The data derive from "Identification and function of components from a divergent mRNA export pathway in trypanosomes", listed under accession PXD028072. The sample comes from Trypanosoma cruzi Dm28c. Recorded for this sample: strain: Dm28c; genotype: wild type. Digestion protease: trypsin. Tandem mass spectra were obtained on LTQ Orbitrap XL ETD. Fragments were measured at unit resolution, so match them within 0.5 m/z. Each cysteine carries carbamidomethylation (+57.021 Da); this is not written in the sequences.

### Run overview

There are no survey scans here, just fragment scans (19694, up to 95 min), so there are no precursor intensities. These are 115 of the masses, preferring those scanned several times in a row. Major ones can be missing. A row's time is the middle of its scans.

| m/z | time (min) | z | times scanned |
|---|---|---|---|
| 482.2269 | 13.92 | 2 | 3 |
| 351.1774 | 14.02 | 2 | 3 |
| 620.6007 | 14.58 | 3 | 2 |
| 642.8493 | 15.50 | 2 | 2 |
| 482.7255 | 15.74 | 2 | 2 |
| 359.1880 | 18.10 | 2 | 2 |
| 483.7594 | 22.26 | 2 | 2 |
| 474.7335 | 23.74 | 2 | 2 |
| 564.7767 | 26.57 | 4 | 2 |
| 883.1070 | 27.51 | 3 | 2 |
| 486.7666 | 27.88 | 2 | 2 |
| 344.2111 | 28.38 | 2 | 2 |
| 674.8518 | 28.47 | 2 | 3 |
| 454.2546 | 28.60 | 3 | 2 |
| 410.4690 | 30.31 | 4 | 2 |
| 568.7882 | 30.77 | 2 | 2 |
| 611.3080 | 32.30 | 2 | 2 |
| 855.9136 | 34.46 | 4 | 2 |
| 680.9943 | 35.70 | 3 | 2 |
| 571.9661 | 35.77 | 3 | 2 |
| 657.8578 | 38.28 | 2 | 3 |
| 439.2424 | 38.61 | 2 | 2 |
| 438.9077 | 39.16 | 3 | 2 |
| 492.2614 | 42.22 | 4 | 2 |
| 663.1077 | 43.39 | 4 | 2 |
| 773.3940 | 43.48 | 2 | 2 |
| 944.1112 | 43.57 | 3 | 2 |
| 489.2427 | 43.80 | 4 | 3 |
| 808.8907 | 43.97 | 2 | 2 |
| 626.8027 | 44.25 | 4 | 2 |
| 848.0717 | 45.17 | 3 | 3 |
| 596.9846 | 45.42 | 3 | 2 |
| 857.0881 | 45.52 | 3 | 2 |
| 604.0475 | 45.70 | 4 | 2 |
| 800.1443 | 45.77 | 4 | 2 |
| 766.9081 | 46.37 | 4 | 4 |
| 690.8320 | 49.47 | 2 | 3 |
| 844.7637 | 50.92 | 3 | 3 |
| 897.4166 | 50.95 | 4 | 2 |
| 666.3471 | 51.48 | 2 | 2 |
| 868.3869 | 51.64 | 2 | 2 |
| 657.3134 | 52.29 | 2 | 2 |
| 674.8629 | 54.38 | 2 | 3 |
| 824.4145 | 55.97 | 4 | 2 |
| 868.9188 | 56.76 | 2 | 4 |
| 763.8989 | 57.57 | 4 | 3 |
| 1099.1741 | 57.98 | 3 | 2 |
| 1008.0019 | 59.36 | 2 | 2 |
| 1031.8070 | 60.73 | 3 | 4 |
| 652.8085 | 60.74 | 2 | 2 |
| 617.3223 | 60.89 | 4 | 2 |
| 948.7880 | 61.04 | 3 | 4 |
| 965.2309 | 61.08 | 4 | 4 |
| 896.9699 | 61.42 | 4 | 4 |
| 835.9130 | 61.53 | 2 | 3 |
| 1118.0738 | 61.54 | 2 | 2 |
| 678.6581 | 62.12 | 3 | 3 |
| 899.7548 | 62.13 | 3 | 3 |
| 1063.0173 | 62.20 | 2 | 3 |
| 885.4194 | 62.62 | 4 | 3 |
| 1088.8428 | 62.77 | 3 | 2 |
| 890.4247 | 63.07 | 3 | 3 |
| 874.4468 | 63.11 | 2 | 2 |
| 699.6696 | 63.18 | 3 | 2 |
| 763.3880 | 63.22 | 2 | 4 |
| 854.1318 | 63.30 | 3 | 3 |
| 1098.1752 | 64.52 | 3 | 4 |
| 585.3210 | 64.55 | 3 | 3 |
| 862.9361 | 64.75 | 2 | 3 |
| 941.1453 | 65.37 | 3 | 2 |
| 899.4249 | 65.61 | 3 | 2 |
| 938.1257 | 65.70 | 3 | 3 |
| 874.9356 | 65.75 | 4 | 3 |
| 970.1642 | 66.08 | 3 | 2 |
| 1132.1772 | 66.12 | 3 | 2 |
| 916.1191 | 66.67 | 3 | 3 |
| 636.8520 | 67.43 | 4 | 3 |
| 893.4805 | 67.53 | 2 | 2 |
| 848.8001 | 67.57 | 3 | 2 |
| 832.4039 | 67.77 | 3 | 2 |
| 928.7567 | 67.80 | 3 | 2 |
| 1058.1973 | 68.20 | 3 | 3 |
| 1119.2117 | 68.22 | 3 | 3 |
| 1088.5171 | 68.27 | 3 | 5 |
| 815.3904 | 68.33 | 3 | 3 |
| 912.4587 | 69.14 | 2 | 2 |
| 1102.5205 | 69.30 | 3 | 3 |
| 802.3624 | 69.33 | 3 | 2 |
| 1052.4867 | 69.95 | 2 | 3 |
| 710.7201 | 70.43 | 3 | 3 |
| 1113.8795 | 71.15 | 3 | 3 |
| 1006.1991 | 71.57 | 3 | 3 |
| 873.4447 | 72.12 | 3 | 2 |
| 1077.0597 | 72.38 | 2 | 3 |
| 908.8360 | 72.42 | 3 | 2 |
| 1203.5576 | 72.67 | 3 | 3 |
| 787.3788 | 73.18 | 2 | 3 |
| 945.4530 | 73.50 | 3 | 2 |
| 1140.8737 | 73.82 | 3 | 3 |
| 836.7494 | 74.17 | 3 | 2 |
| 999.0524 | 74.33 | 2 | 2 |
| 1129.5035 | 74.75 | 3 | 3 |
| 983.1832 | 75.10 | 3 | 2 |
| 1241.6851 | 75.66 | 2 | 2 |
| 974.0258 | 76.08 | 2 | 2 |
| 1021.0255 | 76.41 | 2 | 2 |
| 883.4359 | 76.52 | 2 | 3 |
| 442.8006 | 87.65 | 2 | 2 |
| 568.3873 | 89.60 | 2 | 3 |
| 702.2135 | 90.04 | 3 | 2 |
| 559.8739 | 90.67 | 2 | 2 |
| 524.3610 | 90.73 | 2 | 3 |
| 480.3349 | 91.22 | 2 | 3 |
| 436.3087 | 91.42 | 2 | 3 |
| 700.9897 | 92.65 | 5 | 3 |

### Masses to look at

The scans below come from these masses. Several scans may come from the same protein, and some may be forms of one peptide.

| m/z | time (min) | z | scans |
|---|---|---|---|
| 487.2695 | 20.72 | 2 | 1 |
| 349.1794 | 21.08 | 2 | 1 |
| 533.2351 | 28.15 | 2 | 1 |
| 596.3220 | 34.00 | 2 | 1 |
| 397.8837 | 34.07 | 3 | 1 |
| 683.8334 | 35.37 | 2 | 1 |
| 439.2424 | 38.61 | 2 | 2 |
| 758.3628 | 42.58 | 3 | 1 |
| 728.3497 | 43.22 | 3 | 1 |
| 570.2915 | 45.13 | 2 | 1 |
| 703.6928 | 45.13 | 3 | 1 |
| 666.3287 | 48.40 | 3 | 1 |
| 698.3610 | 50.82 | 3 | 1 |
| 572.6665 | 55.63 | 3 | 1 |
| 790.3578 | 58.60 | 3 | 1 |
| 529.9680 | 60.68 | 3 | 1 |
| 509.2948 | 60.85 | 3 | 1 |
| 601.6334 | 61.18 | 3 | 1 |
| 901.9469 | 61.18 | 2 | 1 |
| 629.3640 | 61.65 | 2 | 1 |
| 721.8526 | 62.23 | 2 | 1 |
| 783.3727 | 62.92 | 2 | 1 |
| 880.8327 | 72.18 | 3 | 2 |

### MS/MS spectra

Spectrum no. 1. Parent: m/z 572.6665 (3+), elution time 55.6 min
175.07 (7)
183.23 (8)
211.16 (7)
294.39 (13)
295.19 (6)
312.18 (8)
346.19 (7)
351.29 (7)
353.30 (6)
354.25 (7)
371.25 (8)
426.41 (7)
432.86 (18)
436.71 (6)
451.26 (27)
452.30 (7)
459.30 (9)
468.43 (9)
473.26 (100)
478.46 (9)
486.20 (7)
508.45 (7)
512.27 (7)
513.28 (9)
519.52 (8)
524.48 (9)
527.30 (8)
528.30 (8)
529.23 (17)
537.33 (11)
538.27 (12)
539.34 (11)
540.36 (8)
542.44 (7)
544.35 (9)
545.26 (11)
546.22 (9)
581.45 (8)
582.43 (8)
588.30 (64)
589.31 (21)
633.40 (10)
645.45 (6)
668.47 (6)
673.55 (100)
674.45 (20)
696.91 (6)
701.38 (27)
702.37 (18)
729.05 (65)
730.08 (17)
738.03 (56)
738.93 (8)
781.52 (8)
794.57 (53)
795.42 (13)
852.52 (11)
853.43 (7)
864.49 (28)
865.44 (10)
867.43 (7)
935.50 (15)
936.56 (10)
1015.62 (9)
Ranking:
1) KIEPLSLAYLHYLR (confidence 0.99)
Protein: Prostaglandin F2alpha synthase (TCDM_00059, V5BT91)
Peaks accounted for:
y1: 175.07
y5++: 351.29
b3-H2O: 353.30
b3-NH3: 354.25
b3: 371.25
y6++: 432.86
y3: 451.26
y3 isotope: 452.30
y7++: 468.43
b9++: 508.45
b5: 581.45
y4: 588.30
y4 isotope: 589.31
b11++: 633.40
b6: 668.47
y11++: 673.55
y5: 701.38
y12-H2O++: 729.05
y12++: 738.03
b7: 781.52
y13++: 794.57
b8: 852.52
b8 isotope: 853.43
y6: 864.49
y6 isotope: 865.44
y7: 935.50
y7 isotope: 936.56
b9: 1015.62

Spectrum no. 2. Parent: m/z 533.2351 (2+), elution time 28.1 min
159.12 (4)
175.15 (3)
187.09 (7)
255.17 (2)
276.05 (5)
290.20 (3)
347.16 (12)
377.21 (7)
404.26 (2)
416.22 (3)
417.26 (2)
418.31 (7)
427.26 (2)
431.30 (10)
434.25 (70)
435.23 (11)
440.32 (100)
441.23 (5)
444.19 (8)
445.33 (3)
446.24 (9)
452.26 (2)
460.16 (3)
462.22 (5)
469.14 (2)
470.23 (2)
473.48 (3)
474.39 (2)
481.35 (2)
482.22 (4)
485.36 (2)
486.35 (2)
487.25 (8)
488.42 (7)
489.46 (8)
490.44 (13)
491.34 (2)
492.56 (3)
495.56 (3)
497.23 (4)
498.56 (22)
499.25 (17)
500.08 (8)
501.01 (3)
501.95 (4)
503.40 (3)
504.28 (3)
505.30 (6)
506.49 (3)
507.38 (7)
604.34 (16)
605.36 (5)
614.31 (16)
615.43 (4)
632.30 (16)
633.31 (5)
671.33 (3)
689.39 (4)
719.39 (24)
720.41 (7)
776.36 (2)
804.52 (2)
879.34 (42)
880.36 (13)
Ranking:
1) SVCDAVGSDR (confidence 0.99)
Protein: Prostaglandin F2alpha synthase (TCDM_00059, V5BT91)
Peaks accounted for:
a2: 159.12
y1: 175.15
b2: 187.09
y2: 290.20
b3: 347.16
y3: 377.21
y4-H2O: 416.22
y8-H2O++: 431.30
y4: 434.25
y4 isotope: 435.23
y8++: 440.32
b4-H2O: 444.19
b4-H2O isotope: 445.33
b4: 462.22
y6: 604.34
y6 isotope: 605.36
b6-H2O: 614.31
b6-H2O isotope: 615.43
b6: 632.30
b6 isotope: 633.31
b7-H2O: 671.33
b7: 689.39
y7: 719.39
y7 isotope: 720.41
b8: 776.36
y8: 879.34
y8 isotope: 880.36

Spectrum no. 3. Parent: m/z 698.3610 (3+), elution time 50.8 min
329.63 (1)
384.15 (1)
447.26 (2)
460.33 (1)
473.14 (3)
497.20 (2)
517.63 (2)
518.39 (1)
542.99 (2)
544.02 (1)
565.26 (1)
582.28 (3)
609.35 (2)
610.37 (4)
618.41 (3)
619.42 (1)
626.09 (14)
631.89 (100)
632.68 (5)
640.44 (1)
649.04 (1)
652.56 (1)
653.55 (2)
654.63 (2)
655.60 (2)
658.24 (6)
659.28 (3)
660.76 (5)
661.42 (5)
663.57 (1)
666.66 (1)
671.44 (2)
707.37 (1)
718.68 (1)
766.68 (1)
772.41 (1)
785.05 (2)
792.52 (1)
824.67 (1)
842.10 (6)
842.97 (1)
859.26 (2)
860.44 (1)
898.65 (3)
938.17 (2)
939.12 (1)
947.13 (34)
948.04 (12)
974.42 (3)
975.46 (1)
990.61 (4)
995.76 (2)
Ranking:
1) ISPLNGVHGMIDSNPEALTK (confidence 0.99)
Protein: Prostaglandin F2alpha synthase (TCDM_00059, V5BT91)
Peaks accounted for:
b6: 582.28
y18-NH3+++ or y18-H2O+++: 626.09
y18+++: 631.89
y6: 658.24
y6 isotope: 659.28
y19+++: 660.76
b13++: 661.42
y15++: 785.05
y16++: 842.10
y17++: 898.65
y18++: 947.13
y9: 974.42
y9 isotope: 975.46
y19++: 990.61

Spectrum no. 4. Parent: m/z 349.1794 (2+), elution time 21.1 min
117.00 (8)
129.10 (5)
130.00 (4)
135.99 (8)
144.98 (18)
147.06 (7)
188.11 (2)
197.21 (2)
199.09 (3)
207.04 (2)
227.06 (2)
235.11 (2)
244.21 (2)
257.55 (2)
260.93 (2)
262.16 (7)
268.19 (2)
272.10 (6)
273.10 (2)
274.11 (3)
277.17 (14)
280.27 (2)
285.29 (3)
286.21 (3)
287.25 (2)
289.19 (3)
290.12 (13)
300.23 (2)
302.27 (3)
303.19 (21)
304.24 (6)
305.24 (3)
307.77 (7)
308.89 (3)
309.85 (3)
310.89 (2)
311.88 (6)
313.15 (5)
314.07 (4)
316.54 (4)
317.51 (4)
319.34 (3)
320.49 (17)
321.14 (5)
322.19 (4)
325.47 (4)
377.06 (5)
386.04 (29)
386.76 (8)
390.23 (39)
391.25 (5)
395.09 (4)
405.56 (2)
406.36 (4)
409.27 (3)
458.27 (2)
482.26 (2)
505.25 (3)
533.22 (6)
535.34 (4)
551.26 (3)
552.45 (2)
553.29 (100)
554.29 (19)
Ranking:
1) GSYSGVK (confidence 0.80)
2) something unlisted (confidence 0.20)
Protein: Prostaglandin F2alpha synthase (TCDM_00059, V5BT91), if the peptide is right
Peaks accounted for:
a2: 117.00
y1-H2O: 129.10
immonium Y: 135.99
b2: 144.98
y1: 147.06
y5++: 277.17
b3-H2O: 290.12
y3: 303.19
y6++: 320.49
y4: 390.23
y4 isotope: 391.25
b4: 395.09
b6-H2O: 533.22
b6: 551.26
y5: 553.29
y5 isotope: 554.29

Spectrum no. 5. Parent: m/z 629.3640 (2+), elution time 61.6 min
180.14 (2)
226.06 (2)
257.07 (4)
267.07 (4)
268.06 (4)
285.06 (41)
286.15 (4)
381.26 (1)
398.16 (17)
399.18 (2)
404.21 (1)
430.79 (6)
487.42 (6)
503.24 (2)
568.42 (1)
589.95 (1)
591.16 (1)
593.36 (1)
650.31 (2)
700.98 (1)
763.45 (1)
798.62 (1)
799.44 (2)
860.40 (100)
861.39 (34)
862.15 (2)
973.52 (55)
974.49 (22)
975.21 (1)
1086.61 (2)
Ranking:
1) NGIIPLFVEGAK (confidence 0.99)
Protein: Prostaglandin F2alpha synthase (TCDM_00059, V5BT91)
Peaks accounted for:
b3-H2O: 267.07
b3: 285.06
b4: 398.16
b4 isotope: 399.18
y4: 404.21
y8++: 430.79
y9++: 487.42
y5: 503.24
y6: 650.31
y8: 860.40
y8 isotope: 861.39
y9: 973.52
y9 isotope: 974.49
y10: 1086.61

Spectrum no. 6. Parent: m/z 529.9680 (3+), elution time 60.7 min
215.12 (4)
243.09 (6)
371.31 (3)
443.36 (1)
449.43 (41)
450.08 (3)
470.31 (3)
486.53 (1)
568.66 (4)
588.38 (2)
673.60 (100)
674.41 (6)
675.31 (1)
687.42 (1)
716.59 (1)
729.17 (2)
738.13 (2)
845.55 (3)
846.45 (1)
Ranking:
1) IEPLSLAYLHYLR (confidence 0.90)
Protein: Prostaglandin F2alpha synthase (TCDM_00059, V5BT91)
Peaks accounted for:
a2: 215.12
b2: 243.09
y11+++: 449.43
y9++: 568.66
y11++: 673.60

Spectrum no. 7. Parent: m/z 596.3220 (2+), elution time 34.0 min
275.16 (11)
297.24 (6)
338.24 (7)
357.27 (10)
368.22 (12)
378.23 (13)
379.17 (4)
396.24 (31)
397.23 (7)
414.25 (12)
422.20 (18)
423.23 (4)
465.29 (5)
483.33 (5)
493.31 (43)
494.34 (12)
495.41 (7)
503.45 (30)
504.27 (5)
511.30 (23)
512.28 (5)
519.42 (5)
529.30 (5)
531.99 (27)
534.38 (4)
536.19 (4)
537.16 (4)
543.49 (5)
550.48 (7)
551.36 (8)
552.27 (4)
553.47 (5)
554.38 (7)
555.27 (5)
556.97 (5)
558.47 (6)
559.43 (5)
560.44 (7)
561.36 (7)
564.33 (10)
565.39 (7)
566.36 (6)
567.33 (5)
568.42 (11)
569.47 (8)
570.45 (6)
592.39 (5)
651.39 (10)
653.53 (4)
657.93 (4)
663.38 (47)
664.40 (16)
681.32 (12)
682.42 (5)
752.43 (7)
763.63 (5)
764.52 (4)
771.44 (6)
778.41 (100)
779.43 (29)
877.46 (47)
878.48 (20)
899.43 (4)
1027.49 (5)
Ranking:
1) EGKVDAVAFGAK (confidence 0.99)
Protein: Prostaglandin F2alpha synthase (TCDM_00059, V5BT91)
Peaks accounted for:
y3: 275.16
b3-H2O: 297.24
b4-H2O: 396.24
b4: 414.25
y4: 422.20
y4 isotope: 423.23
y5: 493.31
y5 isotope: 494.34
y10++: 503.45
b5-H2O: 511.30
b5: 529.30
y11++: 531.99
y6: 592.39
y7: 663.38
y7 isotope: 664.40
b7-H2O: 681.32
b8-H2O: 752.43
y8: 778.41
y8 isotope: 779.43
y9: 877.46
y9 isotope: 878.48
b9-H2O: 899.43
b11-H2O: 1027.49

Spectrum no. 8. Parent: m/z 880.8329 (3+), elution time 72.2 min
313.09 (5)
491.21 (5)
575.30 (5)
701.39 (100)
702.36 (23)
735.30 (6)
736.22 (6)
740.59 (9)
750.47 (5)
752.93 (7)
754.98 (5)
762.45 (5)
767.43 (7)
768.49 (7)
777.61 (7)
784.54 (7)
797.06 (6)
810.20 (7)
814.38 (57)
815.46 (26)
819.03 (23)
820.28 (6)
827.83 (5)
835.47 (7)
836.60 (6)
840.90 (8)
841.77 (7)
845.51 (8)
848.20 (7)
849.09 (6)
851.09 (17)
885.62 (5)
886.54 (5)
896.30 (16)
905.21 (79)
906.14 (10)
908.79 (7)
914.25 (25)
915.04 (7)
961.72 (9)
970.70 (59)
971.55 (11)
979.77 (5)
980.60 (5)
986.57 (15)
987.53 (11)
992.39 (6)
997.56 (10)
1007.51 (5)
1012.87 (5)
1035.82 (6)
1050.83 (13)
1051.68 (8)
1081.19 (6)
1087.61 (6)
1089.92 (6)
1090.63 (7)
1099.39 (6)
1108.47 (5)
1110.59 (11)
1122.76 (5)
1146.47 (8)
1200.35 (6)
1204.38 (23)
Ranking:
1) QALLGTTVNVLGLDGTTTALPLTGVSK (confidence 0.90)
Protein: Chaperone DNAJ protein (TCDM_11062, V5B5S8)
Peaks accounted for:
b3: 313.09
y5: 491.21
y7: 701.39
y7 isotope: 702.36
b8-NH3: 767.43
b8: 784.54
y8: 814.38
y8 isotope: 815.46
b17-H2O++: 819.03
y9: 885.62
b19-H2O++: 905.21
b19++: 914.25
b20-H2O++: 961.72
b20++: 970.70
y10: 986.57
y10 isotope: 987.53
b10: 997.56
y11: 1087.61
b11: 1110.59
b25++: 1204.38

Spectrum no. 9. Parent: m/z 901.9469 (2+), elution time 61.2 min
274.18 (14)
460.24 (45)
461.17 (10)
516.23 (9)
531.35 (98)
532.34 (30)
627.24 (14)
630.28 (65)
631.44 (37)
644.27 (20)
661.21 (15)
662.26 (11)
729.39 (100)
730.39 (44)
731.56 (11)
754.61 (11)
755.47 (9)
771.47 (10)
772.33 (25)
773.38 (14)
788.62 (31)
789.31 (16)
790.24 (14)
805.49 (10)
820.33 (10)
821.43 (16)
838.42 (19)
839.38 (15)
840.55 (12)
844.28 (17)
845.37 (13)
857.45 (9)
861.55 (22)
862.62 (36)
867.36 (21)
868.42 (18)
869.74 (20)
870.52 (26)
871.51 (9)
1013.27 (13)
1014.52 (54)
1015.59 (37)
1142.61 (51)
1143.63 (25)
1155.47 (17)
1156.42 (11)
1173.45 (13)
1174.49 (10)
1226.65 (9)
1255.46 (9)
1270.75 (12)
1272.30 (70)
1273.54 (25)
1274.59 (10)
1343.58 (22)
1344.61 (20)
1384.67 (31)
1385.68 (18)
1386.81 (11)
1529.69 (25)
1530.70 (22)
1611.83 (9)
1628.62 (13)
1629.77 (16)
Ranking:
1) GDM[+15.9949]VNQQIGDVVAWVR (confidence 0.99)
Protein: Prostaglandin F2alpha synthase (TCDM_00059, V5BT91)
Peaks accounted for:
y2: 274.18
y3: 460.24
y3 isotope: 461.17
b5-NH3: 516.23
y4: 531.35
y4 isotope: 532.34
y5: 630.28
b6-NH3: 644.27
b6: 661.21
y6: 729.39
y6 isotope: 730.39
b7-NH3: 772.33
b7-NH3 isotope: 773.38
b7: 789.31
y7: 844.28
y9: 1014.52
y9 isotope: 1015.59
y10: 1142.61
y10 isotope: 1143.63
b11-H2O: 1155.47
b11: 1173.45
b11 isotope: 1174.49
b12-NH3: 1255.46
y11: 1270.75
b13: 1343.58
b13 isotope: 1344.61
y12: 1384.67
y12 isotope: 1385.68
b14: 1529.69
b14 isotope: 1530.70
b15: 1628.62
b15 isotope: 1629.77

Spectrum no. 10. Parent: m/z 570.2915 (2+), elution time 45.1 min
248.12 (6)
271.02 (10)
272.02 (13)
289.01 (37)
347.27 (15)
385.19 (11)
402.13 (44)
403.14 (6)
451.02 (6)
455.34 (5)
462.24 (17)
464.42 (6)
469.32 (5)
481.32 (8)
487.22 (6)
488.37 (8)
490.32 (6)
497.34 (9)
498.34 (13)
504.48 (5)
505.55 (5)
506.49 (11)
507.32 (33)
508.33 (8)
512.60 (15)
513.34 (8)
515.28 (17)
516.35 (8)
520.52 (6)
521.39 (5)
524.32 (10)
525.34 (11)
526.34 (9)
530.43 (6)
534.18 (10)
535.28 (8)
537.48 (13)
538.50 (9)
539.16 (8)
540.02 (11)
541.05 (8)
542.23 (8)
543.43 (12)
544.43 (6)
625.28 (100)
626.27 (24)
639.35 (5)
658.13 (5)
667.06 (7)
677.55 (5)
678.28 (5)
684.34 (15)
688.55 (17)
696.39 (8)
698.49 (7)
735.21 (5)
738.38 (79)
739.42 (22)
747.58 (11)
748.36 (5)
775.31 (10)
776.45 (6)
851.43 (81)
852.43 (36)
Ranking:
1) CQLIYDVTK (confidence 0.99)
Protein: Prostaglandin F2alpha synthase (TCDM_00059, V5BT91)
Peaks accounted for:
y2: 248.12
b2-H2O: 271.02
b2-NH3: 272.02
b2: 289.01
y3: 347.27
b3-NH3: 385.19
b3: 402.13
b3 isotope: 403.14
y4: 462.24
a4: 487.22
y8++: 490.32
b4: 515.28
b4 isotope: 516.35
y5: 625.28
y5 isotope: 626.27
b5: 678.28
y6: 738.38
y6 isotope: 739.42
b6-H2O: 775.31
y7: 851.43
y7 isotope: 852.43

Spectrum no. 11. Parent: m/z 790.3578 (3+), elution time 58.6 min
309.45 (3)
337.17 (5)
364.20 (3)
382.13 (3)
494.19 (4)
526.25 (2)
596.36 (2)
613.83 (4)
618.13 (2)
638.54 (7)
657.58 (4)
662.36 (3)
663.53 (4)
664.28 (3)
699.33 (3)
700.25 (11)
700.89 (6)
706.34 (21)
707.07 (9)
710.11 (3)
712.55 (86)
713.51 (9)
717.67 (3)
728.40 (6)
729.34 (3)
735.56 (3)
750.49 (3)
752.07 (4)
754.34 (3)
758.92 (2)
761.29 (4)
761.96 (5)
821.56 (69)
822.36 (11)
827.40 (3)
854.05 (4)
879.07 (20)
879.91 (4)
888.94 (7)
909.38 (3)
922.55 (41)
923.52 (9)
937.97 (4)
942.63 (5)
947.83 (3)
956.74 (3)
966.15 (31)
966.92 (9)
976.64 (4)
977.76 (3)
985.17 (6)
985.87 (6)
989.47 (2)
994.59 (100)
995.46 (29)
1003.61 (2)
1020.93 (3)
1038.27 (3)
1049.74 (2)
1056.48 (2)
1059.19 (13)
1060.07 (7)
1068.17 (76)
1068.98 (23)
Ranking:
1) SFFGSSDPFAGGEEFGGGGPGLHR (confidence 0.90)
Protein: Chaperone DNAJ protein (TCDM_11062, V5B5S8)
Peaks accounted for:
b3-H2O: 364.20
b3: 382.13
b5: 526.25
a7: 700.25
y22+++: 712.55
b7: 728.40
b7 isotope: 729.34
y8: 750.49
y17++: 821.56
y18++: 879.07
y19++: 922.55
y20++: 966.15
y21++: 994.59
y22-H2O++: 1059.19
y22++: 1068.17

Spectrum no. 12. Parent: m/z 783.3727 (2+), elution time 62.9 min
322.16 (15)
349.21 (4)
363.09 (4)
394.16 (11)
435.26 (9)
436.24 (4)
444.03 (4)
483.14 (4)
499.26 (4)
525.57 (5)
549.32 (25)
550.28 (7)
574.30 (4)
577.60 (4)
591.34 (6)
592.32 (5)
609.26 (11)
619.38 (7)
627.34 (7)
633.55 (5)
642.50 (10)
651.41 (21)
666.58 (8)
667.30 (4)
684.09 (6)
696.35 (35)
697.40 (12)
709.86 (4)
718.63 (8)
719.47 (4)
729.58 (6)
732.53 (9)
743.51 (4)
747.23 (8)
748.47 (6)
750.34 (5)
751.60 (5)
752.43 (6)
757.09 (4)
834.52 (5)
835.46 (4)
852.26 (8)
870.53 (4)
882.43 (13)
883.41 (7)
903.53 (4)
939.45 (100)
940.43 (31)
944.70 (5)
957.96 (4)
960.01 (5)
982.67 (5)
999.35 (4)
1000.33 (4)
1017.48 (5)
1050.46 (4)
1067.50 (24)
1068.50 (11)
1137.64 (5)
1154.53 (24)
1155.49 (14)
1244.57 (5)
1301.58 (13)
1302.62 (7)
Ranking:
1) YTFSQGDAFNIFR (confidence 0.99)
Protein: Chaperone DNAJ protein (TCDM_11062, V5B5S8)
Peaks accounted for:
y2: 322.16
b3-H2O: 394.16
y3: 435.26
b4: 499.26
y4: 549.32
y4 isotope: 550.28
b5-H2O: 609.26
b5: 627.34
y11-H2O++: 642.50
y11++: 651.41
b6-NH3: 667.30
y5: 696.35
y5 isotope: 697.40
y6-NH3: 750.34
b8-H2O: 852.26
y7: 882.43
y7 isotope: 883.41
y8: 939.45
y8 isotope: 940.43
b9-H2O: 999.35
b9: 1017.48
y9-NH3: 1050.46
y9: 1067.50
y9 isotope: 1068.50
y10: 1154.53
y10 isotope: 1155.49
b11: 1244.57
y11: 1301.58
y11 isotope: 1302.62

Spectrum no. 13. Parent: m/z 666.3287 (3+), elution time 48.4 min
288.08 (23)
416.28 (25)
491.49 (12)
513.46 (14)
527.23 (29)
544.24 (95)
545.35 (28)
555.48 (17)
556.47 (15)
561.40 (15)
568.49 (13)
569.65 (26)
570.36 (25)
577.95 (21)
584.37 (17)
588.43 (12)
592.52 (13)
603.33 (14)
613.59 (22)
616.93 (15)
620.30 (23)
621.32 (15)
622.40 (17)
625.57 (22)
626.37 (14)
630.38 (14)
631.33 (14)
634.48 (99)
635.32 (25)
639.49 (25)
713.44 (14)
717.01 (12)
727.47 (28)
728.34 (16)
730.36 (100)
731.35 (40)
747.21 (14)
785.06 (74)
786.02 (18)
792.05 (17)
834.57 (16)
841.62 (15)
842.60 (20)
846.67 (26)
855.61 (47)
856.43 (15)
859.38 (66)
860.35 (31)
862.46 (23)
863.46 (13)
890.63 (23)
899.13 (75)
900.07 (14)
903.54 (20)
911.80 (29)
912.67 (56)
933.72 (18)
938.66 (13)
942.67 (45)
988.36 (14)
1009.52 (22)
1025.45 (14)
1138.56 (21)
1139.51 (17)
Ranking:
1) ISNLRYDFEEADQQIR (confidence 0.99)
Protein: Prostaglandin F2alpha synthase (TCDM_00059, V5BT91)
Peaks accounted for:
y2: 288.08
y3: 416.28
y4-NH3: 527.23
y4: 544.24
y4 isotope: 545.35
y9++: 568.49
b5: 584.37
b10++: 634.48
b12++: 727.47
y6: 730.36
y6 isotope: 731.35
y12++: 785.06
b14++: 855.61
y7: 859.38
y7 isotope: 860.35
b7: 862.46
b7 isotope: 863.46
y14++: 899.13
y15++: 942.67
y8: 988.36
b8: 1009.52
b9: 1138.56
b9 isotope: 1139.51

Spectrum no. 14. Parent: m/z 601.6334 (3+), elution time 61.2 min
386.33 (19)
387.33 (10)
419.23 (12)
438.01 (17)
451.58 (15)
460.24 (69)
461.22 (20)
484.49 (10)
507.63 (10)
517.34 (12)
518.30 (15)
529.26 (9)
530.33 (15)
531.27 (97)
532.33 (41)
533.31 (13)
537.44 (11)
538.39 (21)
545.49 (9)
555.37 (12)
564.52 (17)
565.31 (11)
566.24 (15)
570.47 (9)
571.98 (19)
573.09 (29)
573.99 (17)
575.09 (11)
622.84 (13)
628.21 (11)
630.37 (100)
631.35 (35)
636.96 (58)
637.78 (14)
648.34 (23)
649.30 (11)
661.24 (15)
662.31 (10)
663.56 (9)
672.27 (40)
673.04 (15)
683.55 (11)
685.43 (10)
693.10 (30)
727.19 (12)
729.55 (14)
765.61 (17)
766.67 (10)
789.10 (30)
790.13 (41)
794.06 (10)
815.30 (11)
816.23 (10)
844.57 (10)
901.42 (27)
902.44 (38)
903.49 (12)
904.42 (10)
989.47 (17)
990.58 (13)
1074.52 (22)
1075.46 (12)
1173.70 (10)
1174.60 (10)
Same neutral mass as scan 9, in a different charge state and at about the same time. Recurring here: that scan's b6, y3, y4, y5, y6 and y7.
Ranking:
1) GDM[+15.9949]VNQQIGDVVAWVR (confidence 0.99)
Protein: Prostaglandin F2alpha synthase (TCDM_00059, V5BT91)
Peaks accounted for:
b4: 419.23
y3: 460.24
y3 isotope: 461.22
y4: 531.27
y4 isotope: 532.33
y10++: 571.98
y5: 630.37
y5 isotope: 631.35
b12++: 636.96
b6: 661.24
b13++: 672.27
y12++: 693.10
y6: 729.55
b14++: 765.61
y7: 844.57
y8: 901.42
b8: 902.44
b8 isotope: 903.49
b10: 1074.52
b10 isotope: 1075.46

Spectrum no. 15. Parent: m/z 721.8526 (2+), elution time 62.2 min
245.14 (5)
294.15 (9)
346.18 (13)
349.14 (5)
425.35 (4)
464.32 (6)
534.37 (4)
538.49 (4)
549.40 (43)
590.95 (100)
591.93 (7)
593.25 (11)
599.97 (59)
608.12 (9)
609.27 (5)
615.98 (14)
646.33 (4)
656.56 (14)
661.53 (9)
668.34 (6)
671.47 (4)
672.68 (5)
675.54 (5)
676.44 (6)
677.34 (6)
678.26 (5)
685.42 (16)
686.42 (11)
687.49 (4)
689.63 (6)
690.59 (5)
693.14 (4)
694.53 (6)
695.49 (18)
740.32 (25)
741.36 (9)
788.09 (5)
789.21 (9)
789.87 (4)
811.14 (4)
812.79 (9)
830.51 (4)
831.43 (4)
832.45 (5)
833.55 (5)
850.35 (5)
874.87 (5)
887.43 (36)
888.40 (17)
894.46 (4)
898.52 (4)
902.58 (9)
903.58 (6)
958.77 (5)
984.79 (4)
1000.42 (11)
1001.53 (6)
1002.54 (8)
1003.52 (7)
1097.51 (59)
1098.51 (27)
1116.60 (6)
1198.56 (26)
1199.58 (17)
Ranking:
1) IMTPLFFEDSSR (confidence 0.99)
Protein: aspartate carbamoyltransferase (ECC02_003389, A0A7J6YB74)
Peaks accounted for:
b3: 346.18
y3: 349.14
b4-H2O: 425.35
y4: 464.32
y9++: 549.40
y10-H2O++: 590.95
y5: 593.25
y10++: 599.97
b6-H2O: 685.42
y6: 740.32
y6 isotope: 741.36
b7-H2O: 832.45
b7: 850.35
y7: 887.43
y7 isotope: 888.40
y8: 1000.42
y8 isotope: 1001.53
y9: 1097.51
y9 isotope: 1098.51
y10: 1198.56
y10 isotope: 1199.58

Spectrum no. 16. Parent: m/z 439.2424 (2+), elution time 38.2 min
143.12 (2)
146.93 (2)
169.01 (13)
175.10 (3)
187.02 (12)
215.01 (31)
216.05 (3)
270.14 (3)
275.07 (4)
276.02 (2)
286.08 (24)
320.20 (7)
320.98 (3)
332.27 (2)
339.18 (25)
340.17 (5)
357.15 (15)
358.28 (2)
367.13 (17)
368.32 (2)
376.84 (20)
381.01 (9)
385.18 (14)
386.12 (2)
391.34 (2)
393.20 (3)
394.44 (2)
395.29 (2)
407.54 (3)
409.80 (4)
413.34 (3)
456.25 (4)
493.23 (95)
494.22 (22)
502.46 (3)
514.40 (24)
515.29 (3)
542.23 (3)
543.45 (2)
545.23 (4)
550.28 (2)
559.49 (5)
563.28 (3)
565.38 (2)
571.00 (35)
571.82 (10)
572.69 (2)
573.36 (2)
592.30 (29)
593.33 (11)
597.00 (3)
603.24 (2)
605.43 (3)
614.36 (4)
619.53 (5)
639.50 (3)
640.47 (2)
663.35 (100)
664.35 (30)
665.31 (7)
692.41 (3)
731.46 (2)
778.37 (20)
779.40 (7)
Relative to scan 7, this peptide measures about 314.16 Da lighter. The peaks in common include that scan's y3, y5, y6, y7 and y8. Moved by the same mass: that scan's b5 to 215.01 (b2 here).
Ranking:
1) VDAVAFGAK (confidence 0.99)
Protein: Prostaglandin F2alpha synthase (TCDM_00059, V5BT91)
Peaks accounted for:
a2: 187.02
b2: 215.01
y3: 275.07
b3: 286.08
a4: 357.15
b4-H2O: 367.13
b4-H2O isotope: 368.32
b4: 385.18
b4 isotope: 386.12
b5: 456.25
y5: 493.23
y5 isotope: 494.22
y6: 592.30
y6 isotope: 593.33
b6: 603.24
y7: 663.35
y7 isotope: 664.35
y8: 778.37
y8 isotope: 779.40

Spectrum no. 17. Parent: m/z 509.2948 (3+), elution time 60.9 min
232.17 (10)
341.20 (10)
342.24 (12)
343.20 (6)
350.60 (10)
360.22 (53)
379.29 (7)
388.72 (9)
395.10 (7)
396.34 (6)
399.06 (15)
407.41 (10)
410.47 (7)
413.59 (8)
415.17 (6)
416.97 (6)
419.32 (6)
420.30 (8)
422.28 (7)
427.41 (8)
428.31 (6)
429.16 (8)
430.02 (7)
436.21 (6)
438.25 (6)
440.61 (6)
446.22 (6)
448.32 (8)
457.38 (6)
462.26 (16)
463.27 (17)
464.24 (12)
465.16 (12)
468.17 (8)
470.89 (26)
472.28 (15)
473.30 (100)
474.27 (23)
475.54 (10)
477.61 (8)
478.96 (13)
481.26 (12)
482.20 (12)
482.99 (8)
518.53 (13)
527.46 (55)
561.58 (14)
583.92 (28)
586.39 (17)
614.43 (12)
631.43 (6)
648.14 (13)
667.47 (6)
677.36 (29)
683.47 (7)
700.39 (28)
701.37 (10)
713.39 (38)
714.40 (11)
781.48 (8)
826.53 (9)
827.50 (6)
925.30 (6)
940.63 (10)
Ranking:
1) KIDAGEVLNLLQGR (confidence 0.99)
Protein: aspartate carbamoyltransferase (ECC02_003389, A0A7J6YB74)
Peaks accounted for:
y2: 232.17
y3-H2O: 342.24
y3: 360.22
y7++: 407.41
b5-NH3: 468.17
b9++: 470.89
y4: 473.30
y4 isotope: 474.27
b10-H2O++: 518.53
b10++: 527.46
b11++: 583.92
y5: 586.39
b6: 614.43
b12++: 648.14
y6-NH3: 683.47
y6: 700.39
y6 isotope: 701.37
b7: 713.39
b7 isotope: 714.40
b8: 826.53
b8 isotope: 827.50
b9: 940.63

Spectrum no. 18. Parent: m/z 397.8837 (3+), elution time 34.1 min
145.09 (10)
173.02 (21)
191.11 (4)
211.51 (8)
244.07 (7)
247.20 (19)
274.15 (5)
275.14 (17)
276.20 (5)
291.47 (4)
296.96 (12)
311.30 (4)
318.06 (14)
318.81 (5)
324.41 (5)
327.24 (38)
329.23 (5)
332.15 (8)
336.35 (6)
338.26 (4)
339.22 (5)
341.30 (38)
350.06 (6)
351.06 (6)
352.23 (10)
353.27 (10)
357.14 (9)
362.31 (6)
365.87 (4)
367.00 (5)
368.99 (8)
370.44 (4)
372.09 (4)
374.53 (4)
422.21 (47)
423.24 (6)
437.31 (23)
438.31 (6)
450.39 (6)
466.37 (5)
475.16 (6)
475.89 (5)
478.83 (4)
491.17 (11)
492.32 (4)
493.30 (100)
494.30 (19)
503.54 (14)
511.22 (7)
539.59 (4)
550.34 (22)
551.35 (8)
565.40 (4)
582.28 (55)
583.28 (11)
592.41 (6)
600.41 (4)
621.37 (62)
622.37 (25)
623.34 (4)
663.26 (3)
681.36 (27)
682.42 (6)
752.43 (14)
The same neutral mass as scan 7, at another charge and at about the same time. Shared peaks include scan 7's y3, y4, y5, y6, y7 and y10++.
Ranking:
1) EGKVDAVAFGAK (confidence 0.99)
Protein: Prostaglandin F2alpha synthase (TCDM_00059, V5BT91)
Peaks accounted for:
y4++: 211.51
y5++: 247.20
y3: 275.14
y6++: 296.96
y7++: 332.15
b7-H2O++: 341.30
y4: 422.21
y4 isotope: 423.24
y5: 493.30
y5 isotope: 494.30
y10++: 503.54
b5-H2O: 511.22
b6-H2O: 582.28
b6-H2O isotope: 583.28
y6: 592.41
b6: 600.41
y7: 663.26
b7-H2O: 681.36
b7-H2O isotope: 682.42
b8-H2O: 752.43

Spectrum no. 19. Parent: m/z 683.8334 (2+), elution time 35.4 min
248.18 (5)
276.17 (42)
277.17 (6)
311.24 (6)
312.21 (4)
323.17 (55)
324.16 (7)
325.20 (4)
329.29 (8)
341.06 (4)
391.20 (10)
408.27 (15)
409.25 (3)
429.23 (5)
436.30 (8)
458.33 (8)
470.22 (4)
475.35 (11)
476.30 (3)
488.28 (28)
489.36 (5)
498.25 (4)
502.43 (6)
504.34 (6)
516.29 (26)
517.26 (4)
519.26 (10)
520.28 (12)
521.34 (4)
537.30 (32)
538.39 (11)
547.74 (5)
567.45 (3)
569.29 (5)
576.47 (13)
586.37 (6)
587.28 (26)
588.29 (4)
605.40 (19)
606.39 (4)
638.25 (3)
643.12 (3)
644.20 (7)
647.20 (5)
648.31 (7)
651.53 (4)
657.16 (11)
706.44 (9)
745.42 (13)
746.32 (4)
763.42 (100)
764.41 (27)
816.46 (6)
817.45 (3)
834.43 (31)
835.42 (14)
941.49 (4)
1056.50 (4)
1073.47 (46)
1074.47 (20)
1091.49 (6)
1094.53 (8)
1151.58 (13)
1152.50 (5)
Ranking:
1) QSGPYAGTTIDTR (confidence 0.99)
Protein: Prostaglandin F2alpha synthase (TCDM_00059, V5BT91)
Peaks accounted for:
y2: 276.17
y3: 391.20
y4: 504.34
b5-NH3: 516.29
b5-NH3 isotope: 517.26
y10++: 547.74
y11++: 576.47
b6-H2O: 586.37
b6-NH3 or y5-H2O: 587.28
y5: 605.40
y5 isotope: 606.39
b7-NH3: 644.20
y6: 706.44
y7-H2O or b8-NH3: 745.42
y7: 763.42
y7 isotope: 764.41
y8-H2O: 816.46
y8: 834.43
y8 isotope: 835.42
b11-H2O: 1073.47
b11: 1091.49
y10: 1094.53
y11: 1151.58
y11 isotope: 1152.50

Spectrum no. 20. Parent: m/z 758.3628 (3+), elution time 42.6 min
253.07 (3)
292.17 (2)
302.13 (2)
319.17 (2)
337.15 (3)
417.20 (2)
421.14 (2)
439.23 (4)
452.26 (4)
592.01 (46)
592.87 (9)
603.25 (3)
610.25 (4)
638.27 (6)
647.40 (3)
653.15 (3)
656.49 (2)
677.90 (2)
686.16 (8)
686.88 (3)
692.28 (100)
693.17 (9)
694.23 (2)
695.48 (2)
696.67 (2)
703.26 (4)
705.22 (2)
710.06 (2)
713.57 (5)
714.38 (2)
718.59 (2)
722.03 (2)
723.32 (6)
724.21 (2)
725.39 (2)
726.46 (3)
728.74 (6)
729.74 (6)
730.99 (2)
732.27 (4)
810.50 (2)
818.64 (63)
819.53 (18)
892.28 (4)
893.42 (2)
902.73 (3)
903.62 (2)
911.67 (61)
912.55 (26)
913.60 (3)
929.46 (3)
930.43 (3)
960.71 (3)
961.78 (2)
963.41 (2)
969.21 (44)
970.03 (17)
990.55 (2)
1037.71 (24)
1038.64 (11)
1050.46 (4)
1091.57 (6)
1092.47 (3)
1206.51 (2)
Ranking:
1) AQHDWPLNEPRPETYYTR (confidence 0.99)
Protein: Prostaglandin F2alpha synthase (TCDM_00059, V5BT91)
Peaks accounted for:
b3: 337.15
y3: 439.23
b4: 452.26
y9++: 592.01
b5: 638.27
y16+++: 692.28
y5: 703.26
y11++: 713.57
y13++: 818.64
y14++: 911.67
y7: 929.46
y15++: 969.21
y16++: 1037.71
b9: 1091.57
b9 isotope: 1092.47

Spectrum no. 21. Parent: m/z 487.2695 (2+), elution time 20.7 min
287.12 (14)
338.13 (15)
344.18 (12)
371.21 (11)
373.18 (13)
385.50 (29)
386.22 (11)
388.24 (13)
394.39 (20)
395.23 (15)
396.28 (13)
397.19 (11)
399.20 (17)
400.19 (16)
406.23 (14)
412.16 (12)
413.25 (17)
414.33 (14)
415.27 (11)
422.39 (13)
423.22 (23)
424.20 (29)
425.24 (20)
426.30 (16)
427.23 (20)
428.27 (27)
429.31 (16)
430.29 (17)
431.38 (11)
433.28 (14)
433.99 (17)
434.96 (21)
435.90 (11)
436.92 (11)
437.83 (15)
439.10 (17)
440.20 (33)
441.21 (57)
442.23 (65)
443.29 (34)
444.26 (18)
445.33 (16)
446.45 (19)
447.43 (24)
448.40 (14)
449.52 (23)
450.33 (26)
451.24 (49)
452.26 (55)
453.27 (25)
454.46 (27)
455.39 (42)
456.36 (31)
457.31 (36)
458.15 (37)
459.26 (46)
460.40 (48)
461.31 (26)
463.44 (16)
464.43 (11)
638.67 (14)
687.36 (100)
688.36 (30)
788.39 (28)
Ranking:
1) NATPSDIKK (confidence 0.60)
2) something unlisted (confidence 0.40)
Protein: Chaperone DNAJ protein (TCDM_11062, V5B5S8), if the peptide is right
Peaks accounted for:
b3: 287.12
y3: 388.24
y6: 687.36
y6 isotope: 688.36
y7: 788.39

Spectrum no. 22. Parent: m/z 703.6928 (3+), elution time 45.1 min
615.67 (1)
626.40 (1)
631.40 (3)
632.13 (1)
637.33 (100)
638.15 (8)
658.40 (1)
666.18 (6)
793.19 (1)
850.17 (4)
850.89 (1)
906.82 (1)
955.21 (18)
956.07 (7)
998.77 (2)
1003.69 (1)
Against scan 3, the neutral mass is about 16.00 Da heavier. Shifted by that mass, divided by the ion's charge: scan 3's y16++ to 850.17, y18++ to 955.21, y18+++ to 637.33, y19+++ to 666.18.
Ranking:
1) ISPLNGVHGM[+15.9949]IDSNPEALTK (confidence 0.90)
Protein: Prostaglandin F2alpha synthase (TCDM_00059, V5BT91)
Peaks accounted for:
y18+++: 637.33
y19+++: 666.18
y16++: 850.17
y18++: 955.21

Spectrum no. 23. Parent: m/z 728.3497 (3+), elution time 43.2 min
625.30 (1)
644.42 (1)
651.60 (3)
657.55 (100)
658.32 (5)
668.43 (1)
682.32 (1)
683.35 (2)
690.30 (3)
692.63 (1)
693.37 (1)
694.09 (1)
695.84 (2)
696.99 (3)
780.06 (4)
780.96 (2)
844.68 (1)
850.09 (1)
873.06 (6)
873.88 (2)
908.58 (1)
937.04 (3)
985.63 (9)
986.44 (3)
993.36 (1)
Ranking:
1) GGVPGAGEGGSAGGAGFHGAFPGGVR (confidence 0.90)
Protein: Chaperone DNAJ protein (TCDM_11062, V5B5S8)
Peaks accounted for:
y23+++: 657.55
y18++: 780.06
y20++: 873.06
y22++: 937.04
y23++: 985.63

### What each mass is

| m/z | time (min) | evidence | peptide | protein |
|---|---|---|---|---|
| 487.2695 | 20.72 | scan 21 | NATPSDIKK (uncertain) | Chaperone DNAJ protein (V5B5S8), if the peptide is right |
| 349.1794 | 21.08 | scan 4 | GSYSGVK (uncertain) | Prostaglandin F2alpha synthase (V5BT91), if the peptide is right |
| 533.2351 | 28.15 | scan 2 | SVCDAVGSDR | Prostaglandin F2alpha synthase (V5BT91) |
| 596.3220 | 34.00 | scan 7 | EGKVDAVAFGAK | Prostaglandin F2alpha synthase (V5BT91) |
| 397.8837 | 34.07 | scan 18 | EGKVDAVAFGAK | Prostaglandin F2alpha synthase (V5BT91) |
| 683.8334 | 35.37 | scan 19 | QSGPYAGTTIDTR | Prostaglandin F2alpha synthase (V5BT91) |
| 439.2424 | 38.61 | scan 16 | VDAVAFGAK | Prostaglandin F2alpha synthase (V5BT91) |
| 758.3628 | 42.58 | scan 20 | AQHDWPLNEPRPETYYTR | Prostaglandin F2alpha synthase (V5BT91) |
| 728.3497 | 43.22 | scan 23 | GGVPGAGEGGSAGGAGFHGAFPGGVR | Chaperone DNAJ protein (V5B5S8) |
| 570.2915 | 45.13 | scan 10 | CQLIYDVTK | Prostaglandin F2alpha synthase (V5BT91) |
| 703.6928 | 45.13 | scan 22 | ISPLNGVHGM[+15.9949]IDSNPEALTK | Prostaglandin F2alpha synthase (V5BT91) |
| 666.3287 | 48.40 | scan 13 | ISNLRYDFEEADQQIR | Prostaglandin F2alpha synthase (V5BT91) |
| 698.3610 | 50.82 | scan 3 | ISPLNGVHGMIDSNPEALTK | Prostaglandin F2alpha synthase (V5BT91) |
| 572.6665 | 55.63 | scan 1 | KIEPLSLAYLHYLR | Prostaglandin F2alpha synthase (V5BT91) |
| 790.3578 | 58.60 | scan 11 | SFFGSSDPFAGGEEFGGGGPGLHR | Chaperone DNAJ protein (V5B5S8) |
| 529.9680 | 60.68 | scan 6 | IEPLSLAYLHYLR | Prostaglandin F2alpha synthase (V5BT91) |
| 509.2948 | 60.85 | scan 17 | KIDAGEVLNLLQGR | aspartate carbamoyltransferase (A0A7J6YB74) |
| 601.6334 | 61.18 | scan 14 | GDM[+15.9949]VNQQIGDVVAWVR | Prostaglandin F2alpha synthase (V5BT91) |
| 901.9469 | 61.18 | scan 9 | GDM[+15.9949]VNQQIGDVVAWVR | Prostaglandin F2alpha synthase (V5BT91) |
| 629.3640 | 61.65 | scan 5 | NGIIPLFVEGAK | Prostaglandin F2alpha synthase (V5BT91) |
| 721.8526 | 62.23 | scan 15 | IMTPLFFEDSSR | aspartate carbamoyltransferase (A0A7J6YB74) |
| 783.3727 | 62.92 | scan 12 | YTFSQGDAFNIFR | Chaperone DNAJ protein (V5B5S8) |
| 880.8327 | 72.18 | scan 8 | QALLGTTVNVLGLDGTTTALPLTGVSK | Chaperone DNAJ protein (V5B5S8) |

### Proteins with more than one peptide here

- Scans 1, 2, 3, 5, 6, 7, 9, 10, 13, 14, 16, 18, 19, 20 and 22: 12 peptides of Prostaglandin F2alpha synthase (TCDM_00059, V5BT91). These scans cover residues 170-181, 214-245, 250-269, 274-303, 311-338 and 349-366 of its 379 residues. Scan 4 may belong here too.
- Scans 8, 11, 12 and 23: 4 peptides of Chaperone DNAJ protein (TCDM_11062, V5B5S8). These scans cover residues 76-138 and 264-290 of its 338 residues. Scan 21 may belong here too.
- Scans 15 and 17: 2 peptides of aspartate carbamoyltransferase (ECC02_003389, A0A7J6YB74). These scans cover residues 39-64 of its 327 residues.